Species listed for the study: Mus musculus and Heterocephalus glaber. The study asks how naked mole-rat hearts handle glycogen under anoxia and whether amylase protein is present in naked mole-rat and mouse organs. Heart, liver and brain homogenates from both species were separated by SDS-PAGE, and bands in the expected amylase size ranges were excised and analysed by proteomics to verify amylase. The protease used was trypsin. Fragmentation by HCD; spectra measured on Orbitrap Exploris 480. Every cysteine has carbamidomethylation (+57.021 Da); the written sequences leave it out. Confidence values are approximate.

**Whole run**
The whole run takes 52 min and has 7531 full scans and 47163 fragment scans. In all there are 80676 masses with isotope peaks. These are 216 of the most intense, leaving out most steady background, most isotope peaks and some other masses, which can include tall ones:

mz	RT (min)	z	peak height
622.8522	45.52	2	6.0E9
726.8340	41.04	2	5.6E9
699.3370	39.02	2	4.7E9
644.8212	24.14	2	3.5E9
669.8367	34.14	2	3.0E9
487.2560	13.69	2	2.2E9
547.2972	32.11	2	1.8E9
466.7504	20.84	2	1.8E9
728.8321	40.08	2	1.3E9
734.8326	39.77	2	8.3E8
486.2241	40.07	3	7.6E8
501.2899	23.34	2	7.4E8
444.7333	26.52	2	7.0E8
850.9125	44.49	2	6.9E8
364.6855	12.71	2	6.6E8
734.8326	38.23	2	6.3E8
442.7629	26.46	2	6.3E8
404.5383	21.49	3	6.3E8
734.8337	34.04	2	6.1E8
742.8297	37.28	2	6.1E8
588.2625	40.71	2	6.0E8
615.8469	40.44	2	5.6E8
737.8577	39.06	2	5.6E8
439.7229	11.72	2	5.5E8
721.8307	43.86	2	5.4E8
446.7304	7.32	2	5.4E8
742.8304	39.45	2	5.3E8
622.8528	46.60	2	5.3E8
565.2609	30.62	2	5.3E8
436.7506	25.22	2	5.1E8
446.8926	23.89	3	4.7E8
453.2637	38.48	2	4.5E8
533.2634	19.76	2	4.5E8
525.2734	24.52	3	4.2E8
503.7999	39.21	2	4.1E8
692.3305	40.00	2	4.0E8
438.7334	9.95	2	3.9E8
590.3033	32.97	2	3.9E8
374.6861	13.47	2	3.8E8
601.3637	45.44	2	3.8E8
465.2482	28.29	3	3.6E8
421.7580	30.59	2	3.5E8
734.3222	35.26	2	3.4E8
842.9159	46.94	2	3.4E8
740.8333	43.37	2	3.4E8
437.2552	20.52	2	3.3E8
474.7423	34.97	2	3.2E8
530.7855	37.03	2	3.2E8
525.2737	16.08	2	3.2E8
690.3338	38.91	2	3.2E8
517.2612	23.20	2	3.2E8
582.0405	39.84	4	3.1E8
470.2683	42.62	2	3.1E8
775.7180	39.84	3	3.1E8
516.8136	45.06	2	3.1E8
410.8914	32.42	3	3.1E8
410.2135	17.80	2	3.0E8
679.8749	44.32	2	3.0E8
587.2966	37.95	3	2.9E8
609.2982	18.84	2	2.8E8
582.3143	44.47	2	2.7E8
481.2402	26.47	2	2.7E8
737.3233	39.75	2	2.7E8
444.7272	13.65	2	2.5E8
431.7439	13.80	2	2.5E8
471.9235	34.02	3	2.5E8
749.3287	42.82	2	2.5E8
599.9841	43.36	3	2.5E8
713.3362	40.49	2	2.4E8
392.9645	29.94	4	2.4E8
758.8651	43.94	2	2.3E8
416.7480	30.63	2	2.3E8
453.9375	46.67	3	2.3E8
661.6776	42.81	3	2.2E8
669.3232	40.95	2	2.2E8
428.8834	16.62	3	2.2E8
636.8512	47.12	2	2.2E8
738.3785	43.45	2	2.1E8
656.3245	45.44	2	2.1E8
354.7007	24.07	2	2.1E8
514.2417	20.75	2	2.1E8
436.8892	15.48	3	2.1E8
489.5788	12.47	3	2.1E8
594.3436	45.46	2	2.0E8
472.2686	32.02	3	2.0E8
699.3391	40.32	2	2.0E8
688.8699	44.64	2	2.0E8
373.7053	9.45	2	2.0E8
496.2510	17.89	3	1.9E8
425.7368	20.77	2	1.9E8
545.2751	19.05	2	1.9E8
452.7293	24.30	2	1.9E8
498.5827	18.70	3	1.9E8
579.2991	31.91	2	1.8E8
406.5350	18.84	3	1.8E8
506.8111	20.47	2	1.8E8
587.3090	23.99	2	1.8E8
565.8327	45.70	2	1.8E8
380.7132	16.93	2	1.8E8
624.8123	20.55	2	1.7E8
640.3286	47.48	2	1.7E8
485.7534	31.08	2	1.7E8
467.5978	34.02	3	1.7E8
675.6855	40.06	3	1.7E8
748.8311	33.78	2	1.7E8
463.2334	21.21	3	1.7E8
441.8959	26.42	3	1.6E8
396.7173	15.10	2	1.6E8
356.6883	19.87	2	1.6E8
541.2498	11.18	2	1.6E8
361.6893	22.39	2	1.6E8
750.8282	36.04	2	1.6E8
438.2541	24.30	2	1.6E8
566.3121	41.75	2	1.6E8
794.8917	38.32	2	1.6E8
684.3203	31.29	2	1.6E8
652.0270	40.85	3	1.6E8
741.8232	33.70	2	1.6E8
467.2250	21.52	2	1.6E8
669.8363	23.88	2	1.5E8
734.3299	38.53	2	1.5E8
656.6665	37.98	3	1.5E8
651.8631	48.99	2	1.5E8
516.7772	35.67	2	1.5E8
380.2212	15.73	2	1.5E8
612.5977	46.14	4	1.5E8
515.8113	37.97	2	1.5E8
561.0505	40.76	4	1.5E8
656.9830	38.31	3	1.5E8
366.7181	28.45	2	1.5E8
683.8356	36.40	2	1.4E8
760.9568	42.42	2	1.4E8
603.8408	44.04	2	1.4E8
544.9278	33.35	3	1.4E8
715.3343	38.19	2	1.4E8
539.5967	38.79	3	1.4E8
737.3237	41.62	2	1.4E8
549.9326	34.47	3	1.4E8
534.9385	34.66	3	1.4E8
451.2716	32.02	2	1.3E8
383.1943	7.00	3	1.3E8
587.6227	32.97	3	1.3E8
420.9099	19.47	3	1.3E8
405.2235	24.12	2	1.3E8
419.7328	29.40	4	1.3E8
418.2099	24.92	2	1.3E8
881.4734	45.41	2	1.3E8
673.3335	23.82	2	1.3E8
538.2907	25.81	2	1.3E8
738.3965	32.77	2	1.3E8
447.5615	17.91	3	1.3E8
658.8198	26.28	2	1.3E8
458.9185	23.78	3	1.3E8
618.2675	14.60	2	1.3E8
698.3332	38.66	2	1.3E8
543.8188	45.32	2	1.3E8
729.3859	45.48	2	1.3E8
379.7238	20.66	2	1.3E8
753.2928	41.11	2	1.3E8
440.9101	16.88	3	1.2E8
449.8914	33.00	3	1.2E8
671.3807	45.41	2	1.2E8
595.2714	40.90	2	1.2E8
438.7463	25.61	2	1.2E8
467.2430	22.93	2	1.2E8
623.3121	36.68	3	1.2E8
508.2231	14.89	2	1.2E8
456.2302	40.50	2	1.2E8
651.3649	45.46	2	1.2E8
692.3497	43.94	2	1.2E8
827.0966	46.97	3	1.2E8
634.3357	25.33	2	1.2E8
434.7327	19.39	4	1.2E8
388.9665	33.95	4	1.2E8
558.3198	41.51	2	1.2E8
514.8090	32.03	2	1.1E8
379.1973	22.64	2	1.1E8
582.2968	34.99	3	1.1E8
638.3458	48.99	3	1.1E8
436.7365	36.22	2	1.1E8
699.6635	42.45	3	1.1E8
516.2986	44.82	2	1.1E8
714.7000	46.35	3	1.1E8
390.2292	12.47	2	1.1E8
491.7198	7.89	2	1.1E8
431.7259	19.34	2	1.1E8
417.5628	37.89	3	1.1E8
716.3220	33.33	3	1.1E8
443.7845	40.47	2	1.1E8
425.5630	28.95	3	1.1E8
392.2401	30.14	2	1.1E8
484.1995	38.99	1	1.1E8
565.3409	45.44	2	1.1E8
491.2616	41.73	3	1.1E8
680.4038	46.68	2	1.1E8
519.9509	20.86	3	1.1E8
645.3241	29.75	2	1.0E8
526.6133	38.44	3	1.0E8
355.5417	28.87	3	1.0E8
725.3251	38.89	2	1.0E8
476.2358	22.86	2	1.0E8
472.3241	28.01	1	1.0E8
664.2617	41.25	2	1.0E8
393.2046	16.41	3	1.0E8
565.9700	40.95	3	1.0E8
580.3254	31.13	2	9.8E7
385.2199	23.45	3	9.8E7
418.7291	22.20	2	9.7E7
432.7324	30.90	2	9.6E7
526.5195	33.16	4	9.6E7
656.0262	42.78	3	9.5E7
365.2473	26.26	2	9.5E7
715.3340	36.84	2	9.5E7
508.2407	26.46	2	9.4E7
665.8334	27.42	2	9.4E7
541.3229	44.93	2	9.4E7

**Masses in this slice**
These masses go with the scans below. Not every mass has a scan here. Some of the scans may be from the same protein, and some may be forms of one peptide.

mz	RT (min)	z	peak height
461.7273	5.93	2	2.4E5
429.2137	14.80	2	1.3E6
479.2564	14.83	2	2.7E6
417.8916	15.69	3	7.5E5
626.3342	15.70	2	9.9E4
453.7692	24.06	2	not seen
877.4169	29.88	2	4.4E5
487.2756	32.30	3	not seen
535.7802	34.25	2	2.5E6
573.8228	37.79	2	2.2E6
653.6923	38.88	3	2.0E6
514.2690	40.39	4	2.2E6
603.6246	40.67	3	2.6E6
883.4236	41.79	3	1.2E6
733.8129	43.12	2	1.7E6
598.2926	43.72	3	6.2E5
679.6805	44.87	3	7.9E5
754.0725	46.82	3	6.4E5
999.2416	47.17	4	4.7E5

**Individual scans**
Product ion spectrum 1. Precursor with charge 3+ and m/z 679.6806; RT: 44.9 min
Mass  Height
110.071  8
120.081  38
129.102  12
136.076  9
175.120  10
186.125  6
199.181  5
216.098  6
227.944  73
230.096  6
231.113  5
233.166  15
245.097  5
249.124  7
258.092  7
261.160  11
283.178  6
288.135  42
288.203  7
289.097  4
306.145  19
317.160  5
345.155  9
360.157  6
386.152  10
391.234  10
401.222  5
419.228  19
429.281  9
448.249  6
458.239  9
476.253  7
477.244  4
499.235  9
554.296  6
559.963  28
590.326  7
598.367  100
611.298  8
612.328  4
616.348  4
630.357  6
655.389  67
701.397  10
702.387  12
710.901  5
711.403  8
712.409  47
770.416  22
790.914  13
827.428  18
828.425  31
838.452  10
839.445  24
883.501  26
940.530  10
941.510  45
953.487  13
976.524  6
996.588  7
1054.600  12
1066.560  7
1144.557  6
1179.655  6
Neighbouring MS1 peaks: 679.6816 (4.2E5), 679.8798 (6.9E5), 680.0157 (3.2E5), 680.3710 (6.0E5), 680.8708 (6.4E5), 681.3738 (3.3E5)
Suggested sequence: [-17.0265]-QFTPCQLLLDHANSPGKK (0.99)
Marked peaks: 110.071 imm H; 120.081 imm F; 129.102 y1-H2O; 231.113 a2; 360.157 b3; 429.281 y4; 477.244 y9 2+; 559.963 y15 3+; 590.326 y11 2+; 630.357 y6; 701.397 y7; 702.387 y13-NH3 2+; 710.901 y13 2+; 711.403 y13 2+ M+1; 790.914 y14 2+; 838.452 y8; 839.445 y15 2+; 953.487 y9; 1066.560 y10; 1179.655 y11

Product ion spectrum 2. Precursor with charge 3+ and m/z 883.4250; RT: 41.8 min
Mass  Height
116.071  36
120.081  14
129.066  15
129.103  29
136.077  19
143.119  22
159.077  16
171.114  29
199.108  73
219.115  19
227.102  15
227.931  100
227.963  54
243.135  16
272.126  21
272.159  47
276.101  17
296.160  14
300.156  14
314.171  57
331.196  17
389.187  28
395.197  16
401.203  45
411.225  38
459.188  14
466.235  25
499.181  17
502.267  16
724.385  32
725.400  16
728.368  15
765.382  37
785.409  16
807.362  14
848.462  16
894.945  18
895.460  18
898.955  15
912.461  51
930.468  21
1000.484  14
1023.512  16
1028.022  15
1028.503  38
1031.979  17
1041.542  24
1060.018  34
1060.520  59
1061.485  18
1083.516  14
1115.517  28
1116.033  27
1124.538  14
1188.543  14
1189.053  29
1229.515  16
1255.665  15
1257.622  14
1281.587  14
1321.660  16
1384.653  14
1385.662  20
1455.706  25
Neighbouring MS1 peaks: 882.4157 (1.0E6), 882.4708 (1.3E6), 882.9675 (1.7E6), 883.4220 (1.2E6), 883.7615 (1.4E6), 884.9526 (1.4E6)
Suggested sequence: TGIEQGSDAGYLAESQKFGELAM[+15.9949]TK isolated at M+1 (0.95)
Marked peaks: 116.071 y2-NH3 2+; 120.081 imm F; 129.103 y1-H2O; 136.077 imm Y; 159.077 b2; 272.159 b3; 296.160 internal LAE-H2O; 300.156 internal GIE; 314.171 internal LAE; 331.196 y3-CH4SO; 395.197 y3; 401.203 b4; 466.235 y4; 728.368 y13 2+; 765.382 y7; 894.945 y16 2+; 912.461 y8; 930.468 y17 2+; 1023.512 y9-NH3; 1060.018 y20 2+; 1060.520 y20 2+ M+1; 1115.517 y21-NH3 2+; 1188.543 y22 2+; 1189.053 y22 2+ M+1; 1384.653 y12; 1385.662 y12 M+1; 1455.706 y13

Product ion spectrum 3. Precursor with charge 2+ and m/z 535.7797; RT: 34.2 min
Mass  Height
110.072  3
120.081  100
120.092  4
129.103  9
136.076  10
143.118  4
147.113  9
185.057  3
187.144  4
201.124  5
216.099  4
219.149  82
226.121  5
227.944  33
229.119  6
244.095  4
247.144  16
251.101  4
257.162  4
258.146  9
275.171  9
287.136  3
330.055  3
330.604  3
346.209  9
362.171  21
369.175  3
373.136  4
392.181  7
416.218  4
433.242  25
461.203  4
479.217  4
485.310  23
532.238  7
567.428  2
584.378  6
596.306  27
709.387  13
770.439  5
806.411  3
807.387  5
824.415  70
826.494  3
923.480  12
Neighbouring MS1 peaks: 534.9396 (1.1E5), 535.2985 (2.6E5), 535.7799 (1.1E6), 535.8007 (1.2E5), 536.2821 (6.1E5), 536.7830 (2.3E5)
Suggested sequence: FVDLYSAQK (0.99)
Marked peaks: 120.081 imm F; 129.103 y1-H2O; 136.076 imm Y; 147.113 y1; 201.124 internal DL-CO; 219.149 a2; 229.119 internal DL; 247.144 b2; 251.101 internal YS; 257.162 y2-H2O; 258.146 y2-NH3; 275.171 y2; 287.136 internal SAQ; 346.209 y3; 362.171 b3; 392.181 internal DLY; 416.218 y4-NH3; 433.242 y4; 479.217 internal DLYS; 596.306 y5; 709.387 y6; 806.411 y7-H2O; 807.387 y7-NH3; 824.415 y7; 923.480 y8

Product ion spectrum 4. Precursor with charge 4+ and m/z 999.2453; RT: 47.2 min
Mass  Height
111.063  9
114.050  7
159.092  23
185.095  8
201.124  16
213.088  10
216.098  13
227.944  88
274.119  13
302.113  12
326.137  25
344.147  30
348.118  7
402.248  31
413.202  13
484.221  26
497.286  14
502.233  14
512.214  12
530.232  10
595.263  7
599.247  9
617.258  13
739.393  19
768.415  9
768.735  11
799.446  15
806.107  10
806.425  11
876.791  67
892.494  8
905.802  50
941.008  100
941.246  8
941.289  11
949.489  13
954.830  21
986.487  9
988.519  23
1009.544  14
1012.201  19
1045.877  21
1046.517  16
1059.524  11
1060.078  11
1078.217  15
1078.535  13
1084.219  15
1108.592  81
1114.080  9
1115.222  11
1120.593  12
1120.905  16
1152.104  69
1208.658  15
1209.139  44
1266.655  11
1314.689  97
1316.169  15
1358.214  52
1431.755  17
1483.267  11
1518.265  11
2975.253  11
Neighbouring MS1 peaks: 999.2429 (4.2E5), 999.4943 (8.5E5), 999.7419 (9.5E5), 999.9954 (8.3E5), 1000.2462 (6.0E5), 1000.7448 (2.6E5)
Suggested sequence: EVDWSQNTATFSPDISPTHPGEGLVLRPLCTADLNR (0.99)
Marked peaks: 159.092 imm W; 185.095 internal SP; 201.124 a2; 213.088 internal PD; 216.098 internal SQ; 274.119 internal WS; 302.113 internal DW; 326.137 b3-H2O; 344.147 b3; 402.248 y3; 502.233 a4; 512.214 b4-H2O; 530.232 b4; 599.247 b5-H2O; 617.258 b5; 739.393 y20 3+; 768.415 y21 3+; 799.446 y14 2+; 806.107 y22 3+; 876.791 y24 3+; 892.494 y16 2+; 905.802 y25 3+; 941.008 y17 2+; 954.830 y26 3+; 988.519 y27 3+; 1009.544 y18 2+; 1012.201 y28 3+; 1045.877 y29 3+; 1059.524 y9; 1060.078 y19 2+; 1108.592 y20 2+; 1152.104 y21 2+; 1208.658 y22 2+; 1314.689 y24 2+; 1358.214 y25 2+; 1431.755 y26 2+

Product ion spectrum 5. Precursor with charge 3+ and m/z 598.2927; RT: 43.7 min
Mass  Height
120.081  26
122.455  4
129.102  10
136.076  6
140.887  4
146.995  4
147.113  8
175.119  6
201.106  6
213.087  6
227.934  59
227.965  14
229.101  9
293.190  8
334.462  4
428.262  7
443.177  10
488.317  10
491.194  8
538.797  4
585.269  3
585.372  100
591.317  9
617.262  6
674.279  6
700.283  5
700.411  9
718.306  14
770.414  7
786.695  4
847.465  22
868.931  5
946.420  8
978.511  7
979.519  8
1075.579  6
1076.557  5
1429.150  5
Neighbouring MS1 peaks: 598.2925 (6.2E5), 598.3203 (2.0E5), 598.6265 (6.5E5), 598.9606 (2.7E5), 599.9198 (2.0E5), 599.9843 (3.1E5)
Suggested sequence: M[+15.9949]KPDETPMFDPSLLR (0.99)
Marked peaks: 120.081 imm F; 175.119 y1; 201.106 internal PM-CO; 213.087 internal PD; 229.101 internal PM; 293.190 y5 2+; 443.177 internal PDET; 488.317 y4; 491.194 internal PMFD; 585.372 y5; 617.262 b5; 700.411 y6; 718.306 b6; 847.465 y7; 978.511 y8; 979.519 y8 M+1; 1075.579 y9

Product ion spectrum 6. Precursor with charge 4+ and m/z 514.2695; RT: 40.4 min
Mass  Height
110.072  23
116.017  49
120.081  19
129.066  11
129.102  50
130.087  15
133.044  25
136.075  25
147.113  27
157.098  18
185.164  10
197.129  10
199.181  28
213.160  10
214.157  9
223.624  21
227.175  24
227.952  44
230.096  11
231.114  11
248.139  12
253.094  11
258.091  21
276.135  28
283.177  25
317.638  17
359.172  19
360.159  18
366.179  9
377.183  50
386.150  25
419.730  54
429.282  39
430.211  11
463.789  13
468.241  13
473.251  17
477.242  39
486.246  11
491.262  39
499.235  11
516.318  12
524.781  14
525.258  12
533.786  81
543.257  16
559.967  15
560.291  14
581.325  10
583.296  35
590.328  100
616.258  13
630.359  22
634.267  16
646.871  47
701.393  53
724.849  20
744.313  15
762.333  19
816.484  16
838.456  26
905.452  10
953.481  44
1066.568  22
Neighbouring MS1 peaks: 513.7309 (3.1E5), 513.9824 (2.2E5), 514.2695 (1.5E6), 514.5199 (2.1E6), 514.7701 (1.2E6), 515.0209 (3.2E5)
Relative to scan 1, this peptide measures about 17.03 Da heavier. Recurring here: scan 1's y6, y7, y8, y9, y9 2+, y10, y11 2+ and y15 3+. Shifted by that mass: that scan's b3 to 377.183.
Suggested sequence: QFTPCQLLLDHANSPGKK (0.99)
Marked peaks: 110.072 imm H; 120.081 imm F; 129.102 y1-H2O; 130.087 y1-NH3; 133.044 imm C(cam); 147.113 y1; 199.181 internal LL-CO; 227.175 internal LL; 230.096 internal PC-CO; 248.139 a2; 253.094 internal DH; 258.091 internal PC; 276.135 b2; 283.177 internal PGK; 359.172 b3-H2O; 360.159 b3-NH3; 366.179 internal LDH; 377.183 b3; 386.150 internal PCQ; 419.730 y8 2+; 429.282 y4; 468.241 y9-H2O 2+; 477.242 y9 2+; 499.235 internal PCQL; 516.318 y5; 524.781 y10-H2O 2+; 533.786 y10 2+; 559.967 y15 3+; 581.325 y11-H2O 2+; 590.328 y11 2+; 616.258 b5-H2O; 630.359 y6; 634.267 b5; 646.871 y12 2+; 701.393 y7; 744.313 b6-H2O; 762.333 b6; 838.456 y8; 953.481 y9; 1066.568 y10

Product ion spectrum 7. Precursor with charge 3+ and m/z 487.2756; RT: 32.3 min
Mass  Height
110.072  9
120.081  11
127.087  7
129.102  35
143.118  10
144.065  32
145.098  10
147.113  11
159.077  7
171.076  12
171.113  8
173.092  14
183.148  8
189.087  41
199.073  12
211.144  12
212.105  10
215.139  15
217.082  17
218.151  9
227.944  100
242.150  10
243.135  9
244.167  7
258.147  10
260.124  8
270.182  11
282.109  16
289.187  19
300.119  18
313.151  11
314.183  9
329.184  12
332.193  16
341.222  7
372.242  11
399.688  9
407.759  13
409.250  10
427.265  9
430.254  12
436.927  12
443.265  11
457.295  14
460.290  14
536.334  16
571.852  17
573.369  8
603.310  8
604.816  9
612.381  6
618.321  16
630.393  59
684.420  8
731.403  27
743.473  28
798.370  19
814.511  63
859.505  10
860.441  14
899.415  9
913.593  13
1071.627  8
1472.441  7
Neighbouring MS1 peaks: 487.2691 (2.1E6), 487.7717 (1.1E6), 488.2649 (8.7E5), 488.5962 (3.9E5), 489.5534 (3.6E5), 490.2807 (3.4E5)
Suggested sequence: DTTASAVALGLKQGK (0.99)
Marked peaks: 129.102 y1-H2O; 147.113 y1; 189.087 a2; 199.073 b2-H2O; 217.082 b2; 242.150 internal AVA; 258.147 internal SAV; 260.124 internal TAS; 300.119 b3-H2O; 314.183 y3-H2O; 329.184 internal ASAV; 332.193 y3; 341.222 internal VALG; 372.242 y7 2+; 407.759 y8 2+; 427.265 internal GLKQ; 443.265 y4-NH3; 457.295 y9 2+; 460.290 y4; 536.334 y11 2+; 571.852 y12 2+; 573.369 y5; 630.393 y6; 743.473 y7; 814.511 y8; 913.593 y9

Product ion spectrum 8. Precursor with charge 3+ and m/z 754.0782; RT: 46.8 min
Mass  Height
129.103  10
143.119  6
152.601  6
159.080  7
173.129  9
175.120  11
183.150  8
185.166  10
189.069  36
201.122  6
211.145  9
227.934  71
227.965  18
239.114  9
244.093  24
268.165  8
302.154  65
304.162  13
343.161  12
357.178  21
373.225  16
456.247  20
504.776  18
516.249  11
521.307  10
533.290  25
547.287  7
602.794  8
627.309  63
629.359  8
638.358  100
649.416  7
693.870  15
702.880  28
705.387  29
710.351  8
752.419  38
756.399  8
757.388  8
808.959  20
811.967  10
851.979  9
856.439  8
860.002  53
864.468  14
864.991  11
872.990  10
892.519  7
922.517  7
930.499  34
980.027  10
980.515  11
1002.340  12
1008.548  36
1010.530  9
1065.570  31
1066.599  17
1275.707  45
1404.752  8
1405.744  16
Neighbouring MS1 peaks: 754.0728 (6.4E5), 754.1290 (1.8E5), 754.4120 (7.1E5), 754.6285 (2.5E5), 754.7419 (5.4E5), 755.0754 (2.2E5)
Suggested sequence: MGLVDQLVEPLGPGVKPPEER (0.90)
Marked peaks: 175.120 y1; 183.150 internal PL-CO; 189.069 b2; 211.145 internal PL; 244.093 internal DQ; 268.165 internal PLG; 302.154 b3; 304.162 y2; 343.161 internal VDQ; 357.178 internal DQL; 456.247 y8 2+; 504.776 y9 2+; 516.249 b5; 521.307 internal PLGPGV; 533.290 y10 2+; 627.309 y5; 629.359 y12-H2O 2+; 638.358 y12 2+; 693.870 y13-H2O 2+; 702.880 y13 2+; 752.419 y14 2+; 757.388 b7; 808.959 y15 2+; 864.468 y16-NH3 2+; 872.990 y16 2+; 930.499 y17 2+; 980.027 y18 2+; 1008.548 y9; 1065.570 y10; 1275.707 y12; 1404.752 y13

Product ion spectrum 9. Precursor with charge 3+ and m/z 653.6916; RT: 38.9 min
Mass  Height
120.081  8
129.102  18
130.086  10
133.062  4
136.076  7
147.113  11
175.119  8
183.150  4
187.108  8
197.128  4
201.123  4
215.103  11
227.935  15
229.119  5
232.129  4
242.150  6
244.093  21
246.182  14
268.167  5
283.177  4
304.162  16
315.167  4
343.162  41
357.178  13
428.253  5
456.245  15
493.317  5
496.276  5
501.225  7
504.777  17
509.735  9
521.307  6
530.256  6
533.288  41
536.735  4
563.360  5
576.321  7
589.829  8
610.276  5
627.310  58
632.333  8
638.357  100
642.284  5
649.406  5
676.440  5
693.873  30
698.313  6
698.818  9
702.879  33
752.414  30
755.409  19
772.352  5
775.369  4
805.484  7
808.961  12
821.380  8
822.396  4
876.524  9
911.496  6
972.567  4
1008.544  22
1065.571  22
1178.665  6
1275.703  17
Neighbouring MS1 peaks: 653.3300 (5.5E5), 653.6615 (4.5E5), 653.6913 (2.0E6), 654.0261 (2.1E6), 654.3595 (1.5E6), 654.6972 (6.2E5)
Against scan 8, this peptide measures about 301.16 Da lighter. Recurring here: scan 8's y9 2+, y10, y10 2+, y12, y12 2+, y13 2+, y14 2+ and y15 2+.
Suggested sequence: VDQLVEPLGPGVKPPEER (0.99)
Marked peaks: 175.119 y1; 187.108 a2; 201.123 internal VE-CO; 215.103 b2; 229.119 internal VE; 242.150 internal QL; 244.093 internal DQ; 268.167 internal PLG; 304.162 y2; 315.167 a3; 343.162 b3; 357.178 internal DQL; 428.253 a4; 456.245 b4; 504.777 y9 2+; 521.307 internal PLGPGV; 530.256 y4; 533.288 y10 2+; 589.829 y11 2+; 627.310 y5; 638.357 y12 2+; 693.873 y13-H2O 2+; 702.879 y13 2+; 752.414 y14 2+; 755.409 y6; 808.961 y15 2+; 911.496 y8; 1008.544 y9; 1065.571 y10; 1178.665 y11; 1275.703 y12

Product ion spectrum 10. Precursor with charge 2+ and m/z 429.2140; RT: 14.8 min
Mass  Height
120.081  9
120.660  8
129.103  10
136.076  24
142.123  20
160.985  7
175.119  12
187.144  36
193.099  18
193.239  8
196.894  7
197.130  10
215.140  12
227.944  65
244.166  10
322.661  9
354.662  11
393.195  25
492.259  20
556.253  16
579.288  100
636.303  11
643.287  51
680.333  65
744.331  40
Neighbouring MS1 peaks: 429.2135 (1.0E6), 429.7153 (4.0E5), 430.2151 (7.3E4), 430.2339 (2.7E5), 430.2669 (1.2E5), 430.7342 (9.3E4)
Suggested sequence: LTSYAM[+15.9949]R (0.99)
Marked peaks: 136.076 imm Y; 175.119 y1; 187.144 a2; 197.130 b2-H2O; 215.140 b2; 393.195 y3; 492.259 y4-CH4SO; 556.253 y4; 579.288 y5-CH4SO; 643.287 y5; 680.333 y6-CH4SO; 744.331 y6

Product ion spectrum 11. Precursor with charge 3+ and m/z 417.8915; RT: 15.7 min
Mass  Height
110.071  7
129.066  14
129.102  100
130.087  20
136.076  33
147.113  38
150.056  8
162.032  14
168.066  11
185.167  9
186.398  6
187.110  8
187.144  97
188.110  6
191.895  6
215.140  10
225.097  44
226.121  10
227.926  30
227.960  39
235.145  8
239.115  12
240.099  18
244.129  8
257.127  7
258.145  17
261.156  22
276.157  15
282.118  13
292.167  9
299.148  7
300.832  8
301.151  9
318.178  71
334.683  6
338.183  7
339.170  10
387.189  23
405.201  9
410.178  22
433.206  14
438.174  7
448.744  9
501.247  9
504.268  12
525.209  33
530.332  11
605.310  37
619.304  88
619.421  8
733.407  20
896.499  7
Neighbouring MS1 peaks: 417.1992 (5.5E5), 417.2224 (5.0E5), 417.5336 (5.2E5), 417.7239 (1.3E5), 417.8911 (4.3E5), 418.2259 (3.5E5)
Suggested sequence: QQVYKTVEEK (0.99)
Marked peaks: 129.102 y1-H2O; 130.087 y1-NH3; 136.076 imm Y; 147.113 y1; 239.115 b2-H2O; 240.099 b2-NH3; 257.127 b2; 258.145 y2-H2O; 276.157 y2; 338.183 b3-H2O; 339.170 b3-NH3; 387.189 y3-H2O; 405.201 y3; 448.744 y7 2+; 501.247 b4-H2O; 504.268 y4; 605.310 y5; 733.407 y6

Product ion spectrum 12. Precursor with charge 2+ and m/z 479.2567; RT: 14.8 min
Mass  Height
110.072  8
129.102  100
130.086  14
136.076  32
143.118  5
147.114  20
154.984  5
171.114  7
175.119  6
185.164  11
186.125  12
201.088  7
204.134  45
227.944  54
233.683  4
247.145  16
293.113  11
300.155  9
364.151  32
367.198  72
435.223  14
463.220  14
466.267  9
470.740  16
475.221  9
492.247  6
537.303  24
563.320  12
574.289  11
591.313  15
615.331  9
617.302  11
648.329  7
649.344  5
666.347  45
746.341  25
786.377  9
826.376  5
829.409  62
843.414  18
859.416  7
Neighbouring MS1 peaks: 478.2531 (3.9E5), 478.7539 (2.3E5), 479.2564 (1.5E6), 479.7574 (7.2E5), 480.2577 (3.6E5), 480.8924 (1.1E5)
Suggested sequence: KYEAVYGK (0.99)
Marked peaks: 129.102 y1-H2O; 130.086 y1-NH3; 136.076 imm Y; 143.118 internal AV-CO; 147.114 y1; 171.114 internal AV; 186.125 y2-H2O; 201.088 internal EA; 204.134 y2; 293.113 internal YE; 300.155 internal EAV; 364.151 internal YEA; 367.198 y3; 463.220 internal YEAV; 466.267 y4; 470.740 p-NH3 2+; 475.221 b4-NH3; 492.247 b4; 537.303 y5; 563.320 a5; 574.289 b5-NH3; 591.313 b5; 666.347 y6; 829.409 y7

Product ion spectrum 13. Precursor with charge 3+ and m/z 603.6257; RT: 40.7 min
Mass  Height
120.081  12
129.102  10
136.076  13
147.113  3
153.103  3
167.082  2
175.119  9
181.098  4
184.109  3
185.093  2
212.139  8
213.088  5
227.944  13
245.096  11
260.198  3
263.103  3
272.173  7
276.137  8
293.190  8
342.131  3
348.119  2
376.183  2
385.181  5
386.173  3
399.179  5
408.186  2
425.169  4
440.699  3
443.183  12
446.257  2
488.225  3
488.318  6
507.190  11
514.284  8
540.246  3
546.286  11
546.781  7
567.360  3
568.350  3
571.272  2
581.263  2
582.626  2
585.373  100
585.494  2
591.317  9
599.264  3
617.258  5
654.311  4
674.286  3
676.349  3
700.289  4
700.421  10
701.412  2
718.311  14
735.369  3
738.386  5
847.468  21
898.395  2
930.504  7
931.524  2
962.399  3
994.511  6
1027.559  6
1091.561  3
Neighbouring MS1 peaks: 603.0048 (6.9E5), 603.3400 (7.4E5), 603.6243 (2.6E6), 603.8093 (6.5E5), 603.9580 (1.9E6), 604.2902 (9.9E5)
Relative to scan 5, the neutral mass is about 16.00 Da heavier. The peaks in common include scan 5's b5, b6, y1, y4, y5, y5 2+ and y7. Shifted by that mass: that scan's y8 to 994.511, y9 to 1091.561.
Suggested sequence: M[+15.9949]KPDETPM[+15.9949]FDPSLLR (0.99)
Marked peaks: 120.081 imm F; 167.082 internal PS-H2O; 175.119 y1; 185.093 internal PS; 212.139 b2-CH4SO; 213.088 internal PD; 245.096 internal PM[+15.9949]; 263.103 internal FD; 276.137 b2; 293.190 y5 2+; 342.131 internal PDE; 399.179 b7-H2O 2+; 408.186 b7 2+; 488.225 b4; 488.318 y4; 507.190 internal PM[+15.9949]FD; 514.284 y9-CH4SO 2+; 546.286 y9 2+; 567.360 y5-H2O; 568.350 y5-NH3; 585.373 y5; 617.258 b5; 654.311 b6-CH4SO; 700.289 b6-H2O; 718.311 b6; 847.468 y7; 898.395 b8-CH4SO; 930.504 y8-CH4SO; 962.399 b8; 994.511 y8; 1027.559 y9-CH4SO; 1091.561 y9

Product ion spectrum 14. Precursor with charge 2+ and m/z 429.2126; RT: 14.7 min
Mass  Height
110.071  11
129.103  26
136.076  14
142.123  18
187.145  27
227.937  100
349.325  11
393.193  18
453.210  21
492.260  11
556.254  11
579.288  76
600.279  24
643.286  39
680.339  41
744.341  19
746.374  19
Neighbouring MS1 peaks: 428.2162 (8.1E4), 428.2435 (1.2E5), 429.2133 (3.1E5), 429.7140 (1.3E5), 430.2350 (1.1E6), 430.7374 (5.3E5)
The same precursor as scan 10 and at about the same time. Recurring here: scan 10's y3, y4, y5 and y6.
Suggested sequence: LTSYAM[+15.9949]R (0.99)
Marked peaks: 136.076 imm Y; 187.145 a2; 393.193 y3; 492.260 y4-CH4SO; 556.254 y4; 579.288 y5-CH4SO; 643.286 y5; 680.339 y6-CH4SO; 744.341 y6

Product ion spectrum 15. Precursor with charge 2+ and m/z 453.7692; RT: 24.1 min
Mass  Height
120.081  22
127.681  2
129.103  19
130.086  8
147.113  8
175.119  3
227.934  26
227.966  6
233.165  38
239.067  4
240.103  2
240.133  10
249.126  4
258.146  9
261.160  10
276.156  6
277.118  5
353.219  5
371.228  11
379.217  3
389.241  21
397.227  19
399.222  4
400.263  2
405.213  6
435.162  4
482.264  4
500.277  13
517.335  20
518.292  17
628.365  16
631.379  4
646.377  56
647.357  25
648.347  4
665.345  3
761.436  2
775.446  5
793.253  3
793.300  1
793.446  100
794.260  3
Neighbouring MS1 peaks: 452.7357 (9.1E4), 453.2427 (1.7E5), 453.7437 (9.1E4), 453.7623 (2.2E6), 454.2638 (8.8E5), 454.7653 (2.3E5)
Suggested sequence: IFEKLEK (0.99)
Marked peaks: 120.081 imm F; 129.103 y1-H2O; 130.086 y1-NH3; 147.113 y1; 233.165 a2; 249.126 internal FE-CO; 258.146 y2-H2O; 261.160 b2; 276.156 y2; 277.118 internal FE; 371.228 y3-H2O; 389.241 y3; 397.227 y6 2+; 405.213 internal FEK; 517.335 y4; 518.292 b4; 628.365 y5-H2O; 631.379 b5; 646.377 y5; 793.446 y6

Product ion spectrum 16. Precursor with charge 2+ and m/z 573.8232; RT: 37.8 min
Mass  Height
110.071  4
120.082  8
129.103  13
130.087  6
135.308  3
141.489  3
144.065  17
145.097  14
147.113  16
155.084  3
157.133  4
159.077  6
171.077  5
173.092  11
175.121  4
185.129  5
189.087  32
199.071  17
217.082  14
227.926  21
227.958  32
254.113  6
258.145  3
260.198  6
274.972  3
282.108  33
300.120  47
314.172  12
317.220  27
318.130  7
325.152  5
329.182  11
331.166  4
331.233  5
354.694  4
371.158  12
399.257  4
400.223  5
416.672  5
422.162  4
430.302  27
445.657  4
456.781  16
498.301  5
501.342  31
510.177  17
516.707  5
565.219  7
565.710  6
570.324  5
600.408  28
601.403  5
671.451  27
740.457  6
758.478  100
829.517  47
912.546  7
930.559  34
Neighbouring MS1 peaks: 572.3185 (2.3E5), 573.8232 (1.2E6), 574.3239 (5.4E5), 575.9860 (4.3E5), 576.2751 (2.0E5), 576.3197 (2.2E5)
Compared with scan 7, the neutral mass is about 313.17 Da lighter. The peaks in common include that scan's b2 and y1. Shifted by that mass: scan 7's y5 to 260.198 (y2 here), y6 to 317.220 (y3 here), y7 to 430.302 (y4 here), y8 to 501.342 (y5 here), y9 to 600.408 (y6 here).
Suggested sequence: DTTASAVALGLK (0.99)
Marked peaks: 129.103 y1-H2O; 130.087 y1-NH3; 145.097 internal TA-CO; 147.113 y1; 155.084 internal TA-H2O; 157.133 internal AL-CO; 159.077 internal AS; 173.092 internal TA; 185.129 internal AL; 189.087 a2; 199.071 b2-H2O; 217.082 b2; 258.145 internal SAV; 260.198 y2; 300.120 b3-H2O; 317.220 y3; 318.130 b3; 329.182 internal ASAV; 371.158 b4-H2O; 430.302 y4; 456.781 y10-H2O 2+; 501.342 y5; 600.408 y6; 671.451 y7; 758.478 y8; 829.517 y9; 912.546 y10-H2O; 930.559 y10

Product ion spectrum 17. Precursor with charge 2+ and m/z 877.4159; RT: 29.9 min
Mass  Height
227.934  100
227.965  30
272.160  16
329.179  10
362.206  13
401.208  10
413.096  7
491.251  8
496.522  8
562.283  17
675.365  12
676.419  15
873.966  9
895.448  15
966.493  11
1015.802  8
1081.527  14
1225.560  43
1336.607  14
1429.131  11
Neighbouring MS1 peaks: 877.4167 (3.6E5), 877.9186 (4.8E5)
Suggested sequence: TGIEQGSDAGYLAESQK (0.99)
Marked peaks: 272.160 b3; 362.206 y3; 401.208 b4; 491.251 y4; 562.283 y5; 675.365 y6; 895.448 y8; 966.493 y9; 1081.527 y10; 1225.560 y12; 1336.607 y13-NH3

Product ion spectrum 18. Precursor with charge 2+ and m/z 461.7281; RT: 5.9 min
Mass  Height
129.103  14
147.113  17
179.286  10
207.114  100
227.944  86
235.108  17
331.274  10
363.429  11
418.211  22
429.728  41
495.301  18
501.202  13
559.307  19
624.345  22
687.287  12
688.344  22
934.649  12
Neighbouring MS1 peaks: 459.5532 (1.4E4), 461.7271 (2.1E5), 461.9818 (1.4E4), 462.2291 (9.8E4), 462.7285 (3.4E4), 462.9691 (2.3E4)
Suggested sequence: SFEHM[+15.9949]KK (0.99)
Marked peaks: 129.103 y1-H2O; 147.113 y1; 207.114 a2; 235.108 b2; 418.211 y6 2+; 429.728 p-CH4SO 2+; 495.301 y4-CH4SO; 559.307 y4; 624.345 y5-CH4SO; 688.344 y5

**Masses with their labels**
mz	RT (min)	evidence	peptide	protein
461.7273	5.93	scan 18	SFEHM[+15.9949]KK	Glucosamine 6-phosphate N-acetyltransferase (G5BF92)
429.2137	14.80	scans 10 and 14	LTSYAM[+15.9949]R	HADHA
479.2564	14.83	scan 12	KYEAVYGK	HADHA
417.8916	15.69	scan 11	QQVYKTVEEK	HADHA
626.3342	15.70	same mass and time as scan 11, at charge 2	QQVYKTVEEK	HADHA
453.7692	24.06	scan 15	IFEKLEK	HADHA
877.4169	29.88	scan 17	TGIEQGSDAGYLAESQK	HADHA
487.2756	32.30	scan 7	DTTASAVALGLKQGK	HADHA
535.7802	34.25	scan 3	FVDLYSAQK	HADHA
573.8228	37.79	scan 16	DTTASAVALGLK	HADHA
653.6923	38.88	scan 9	VDQLVEPLGPGVKPPEER	HADHA
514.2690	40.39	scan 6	QFTPCQLLLDHANSPGKK	HADHA
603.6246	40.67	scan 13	M[+15.9949]KPDETPM[+15.9949]FDPSLLR	Glucosamine 6-phosphate N-acetyltransferase (G5BF92)
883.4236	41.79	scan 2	TGIEQGSDAGYLAESQKFGELAM[+15.9949]TK isolated at M+1	HADHA
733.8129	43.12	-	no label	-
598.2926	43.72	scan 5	M[+15.9949]KPDETPMFDPSLLR	Glucosamine 6-phosphate N-acetyltransferase (G5BF92)
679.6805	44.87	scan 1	[-17.0265]-QFTPCQLLLDHANSPGKK	HADHA
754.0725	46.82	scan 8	MGLVDQLVEPLGPGVKPPEER	HADHA
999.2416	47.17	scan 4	EVDWSQNTATFSPDISPTHPGEGLVLRPLCTADLNR	Glucosamine 6-phosphate N-acetyltransferase (G5BF92)

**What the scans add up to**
- Scans 1, 2, 3, 6, 7, 8, 9, 10, 11, 12, 14, 15, 16 and 17: 12 peptides of Trifunctional enzyme subunit alpha, mitochondrial (HADHA, G5CBK7, Heterocephalus glaber). These scans cover residues 126-132, 215-235, 268-274, 280-289, 310-334, 520-534, 720-728 and 735-760 of its 763 residues.
- Scans 4, 5, 13 and 18: 3 peptides of Glucosamine 6-phosphate N-acetyltransferase (GW7_16990, G5BF92, Heterocephalus glaber). These scans cover residues 39-89 and 112-118 of its 222 residues.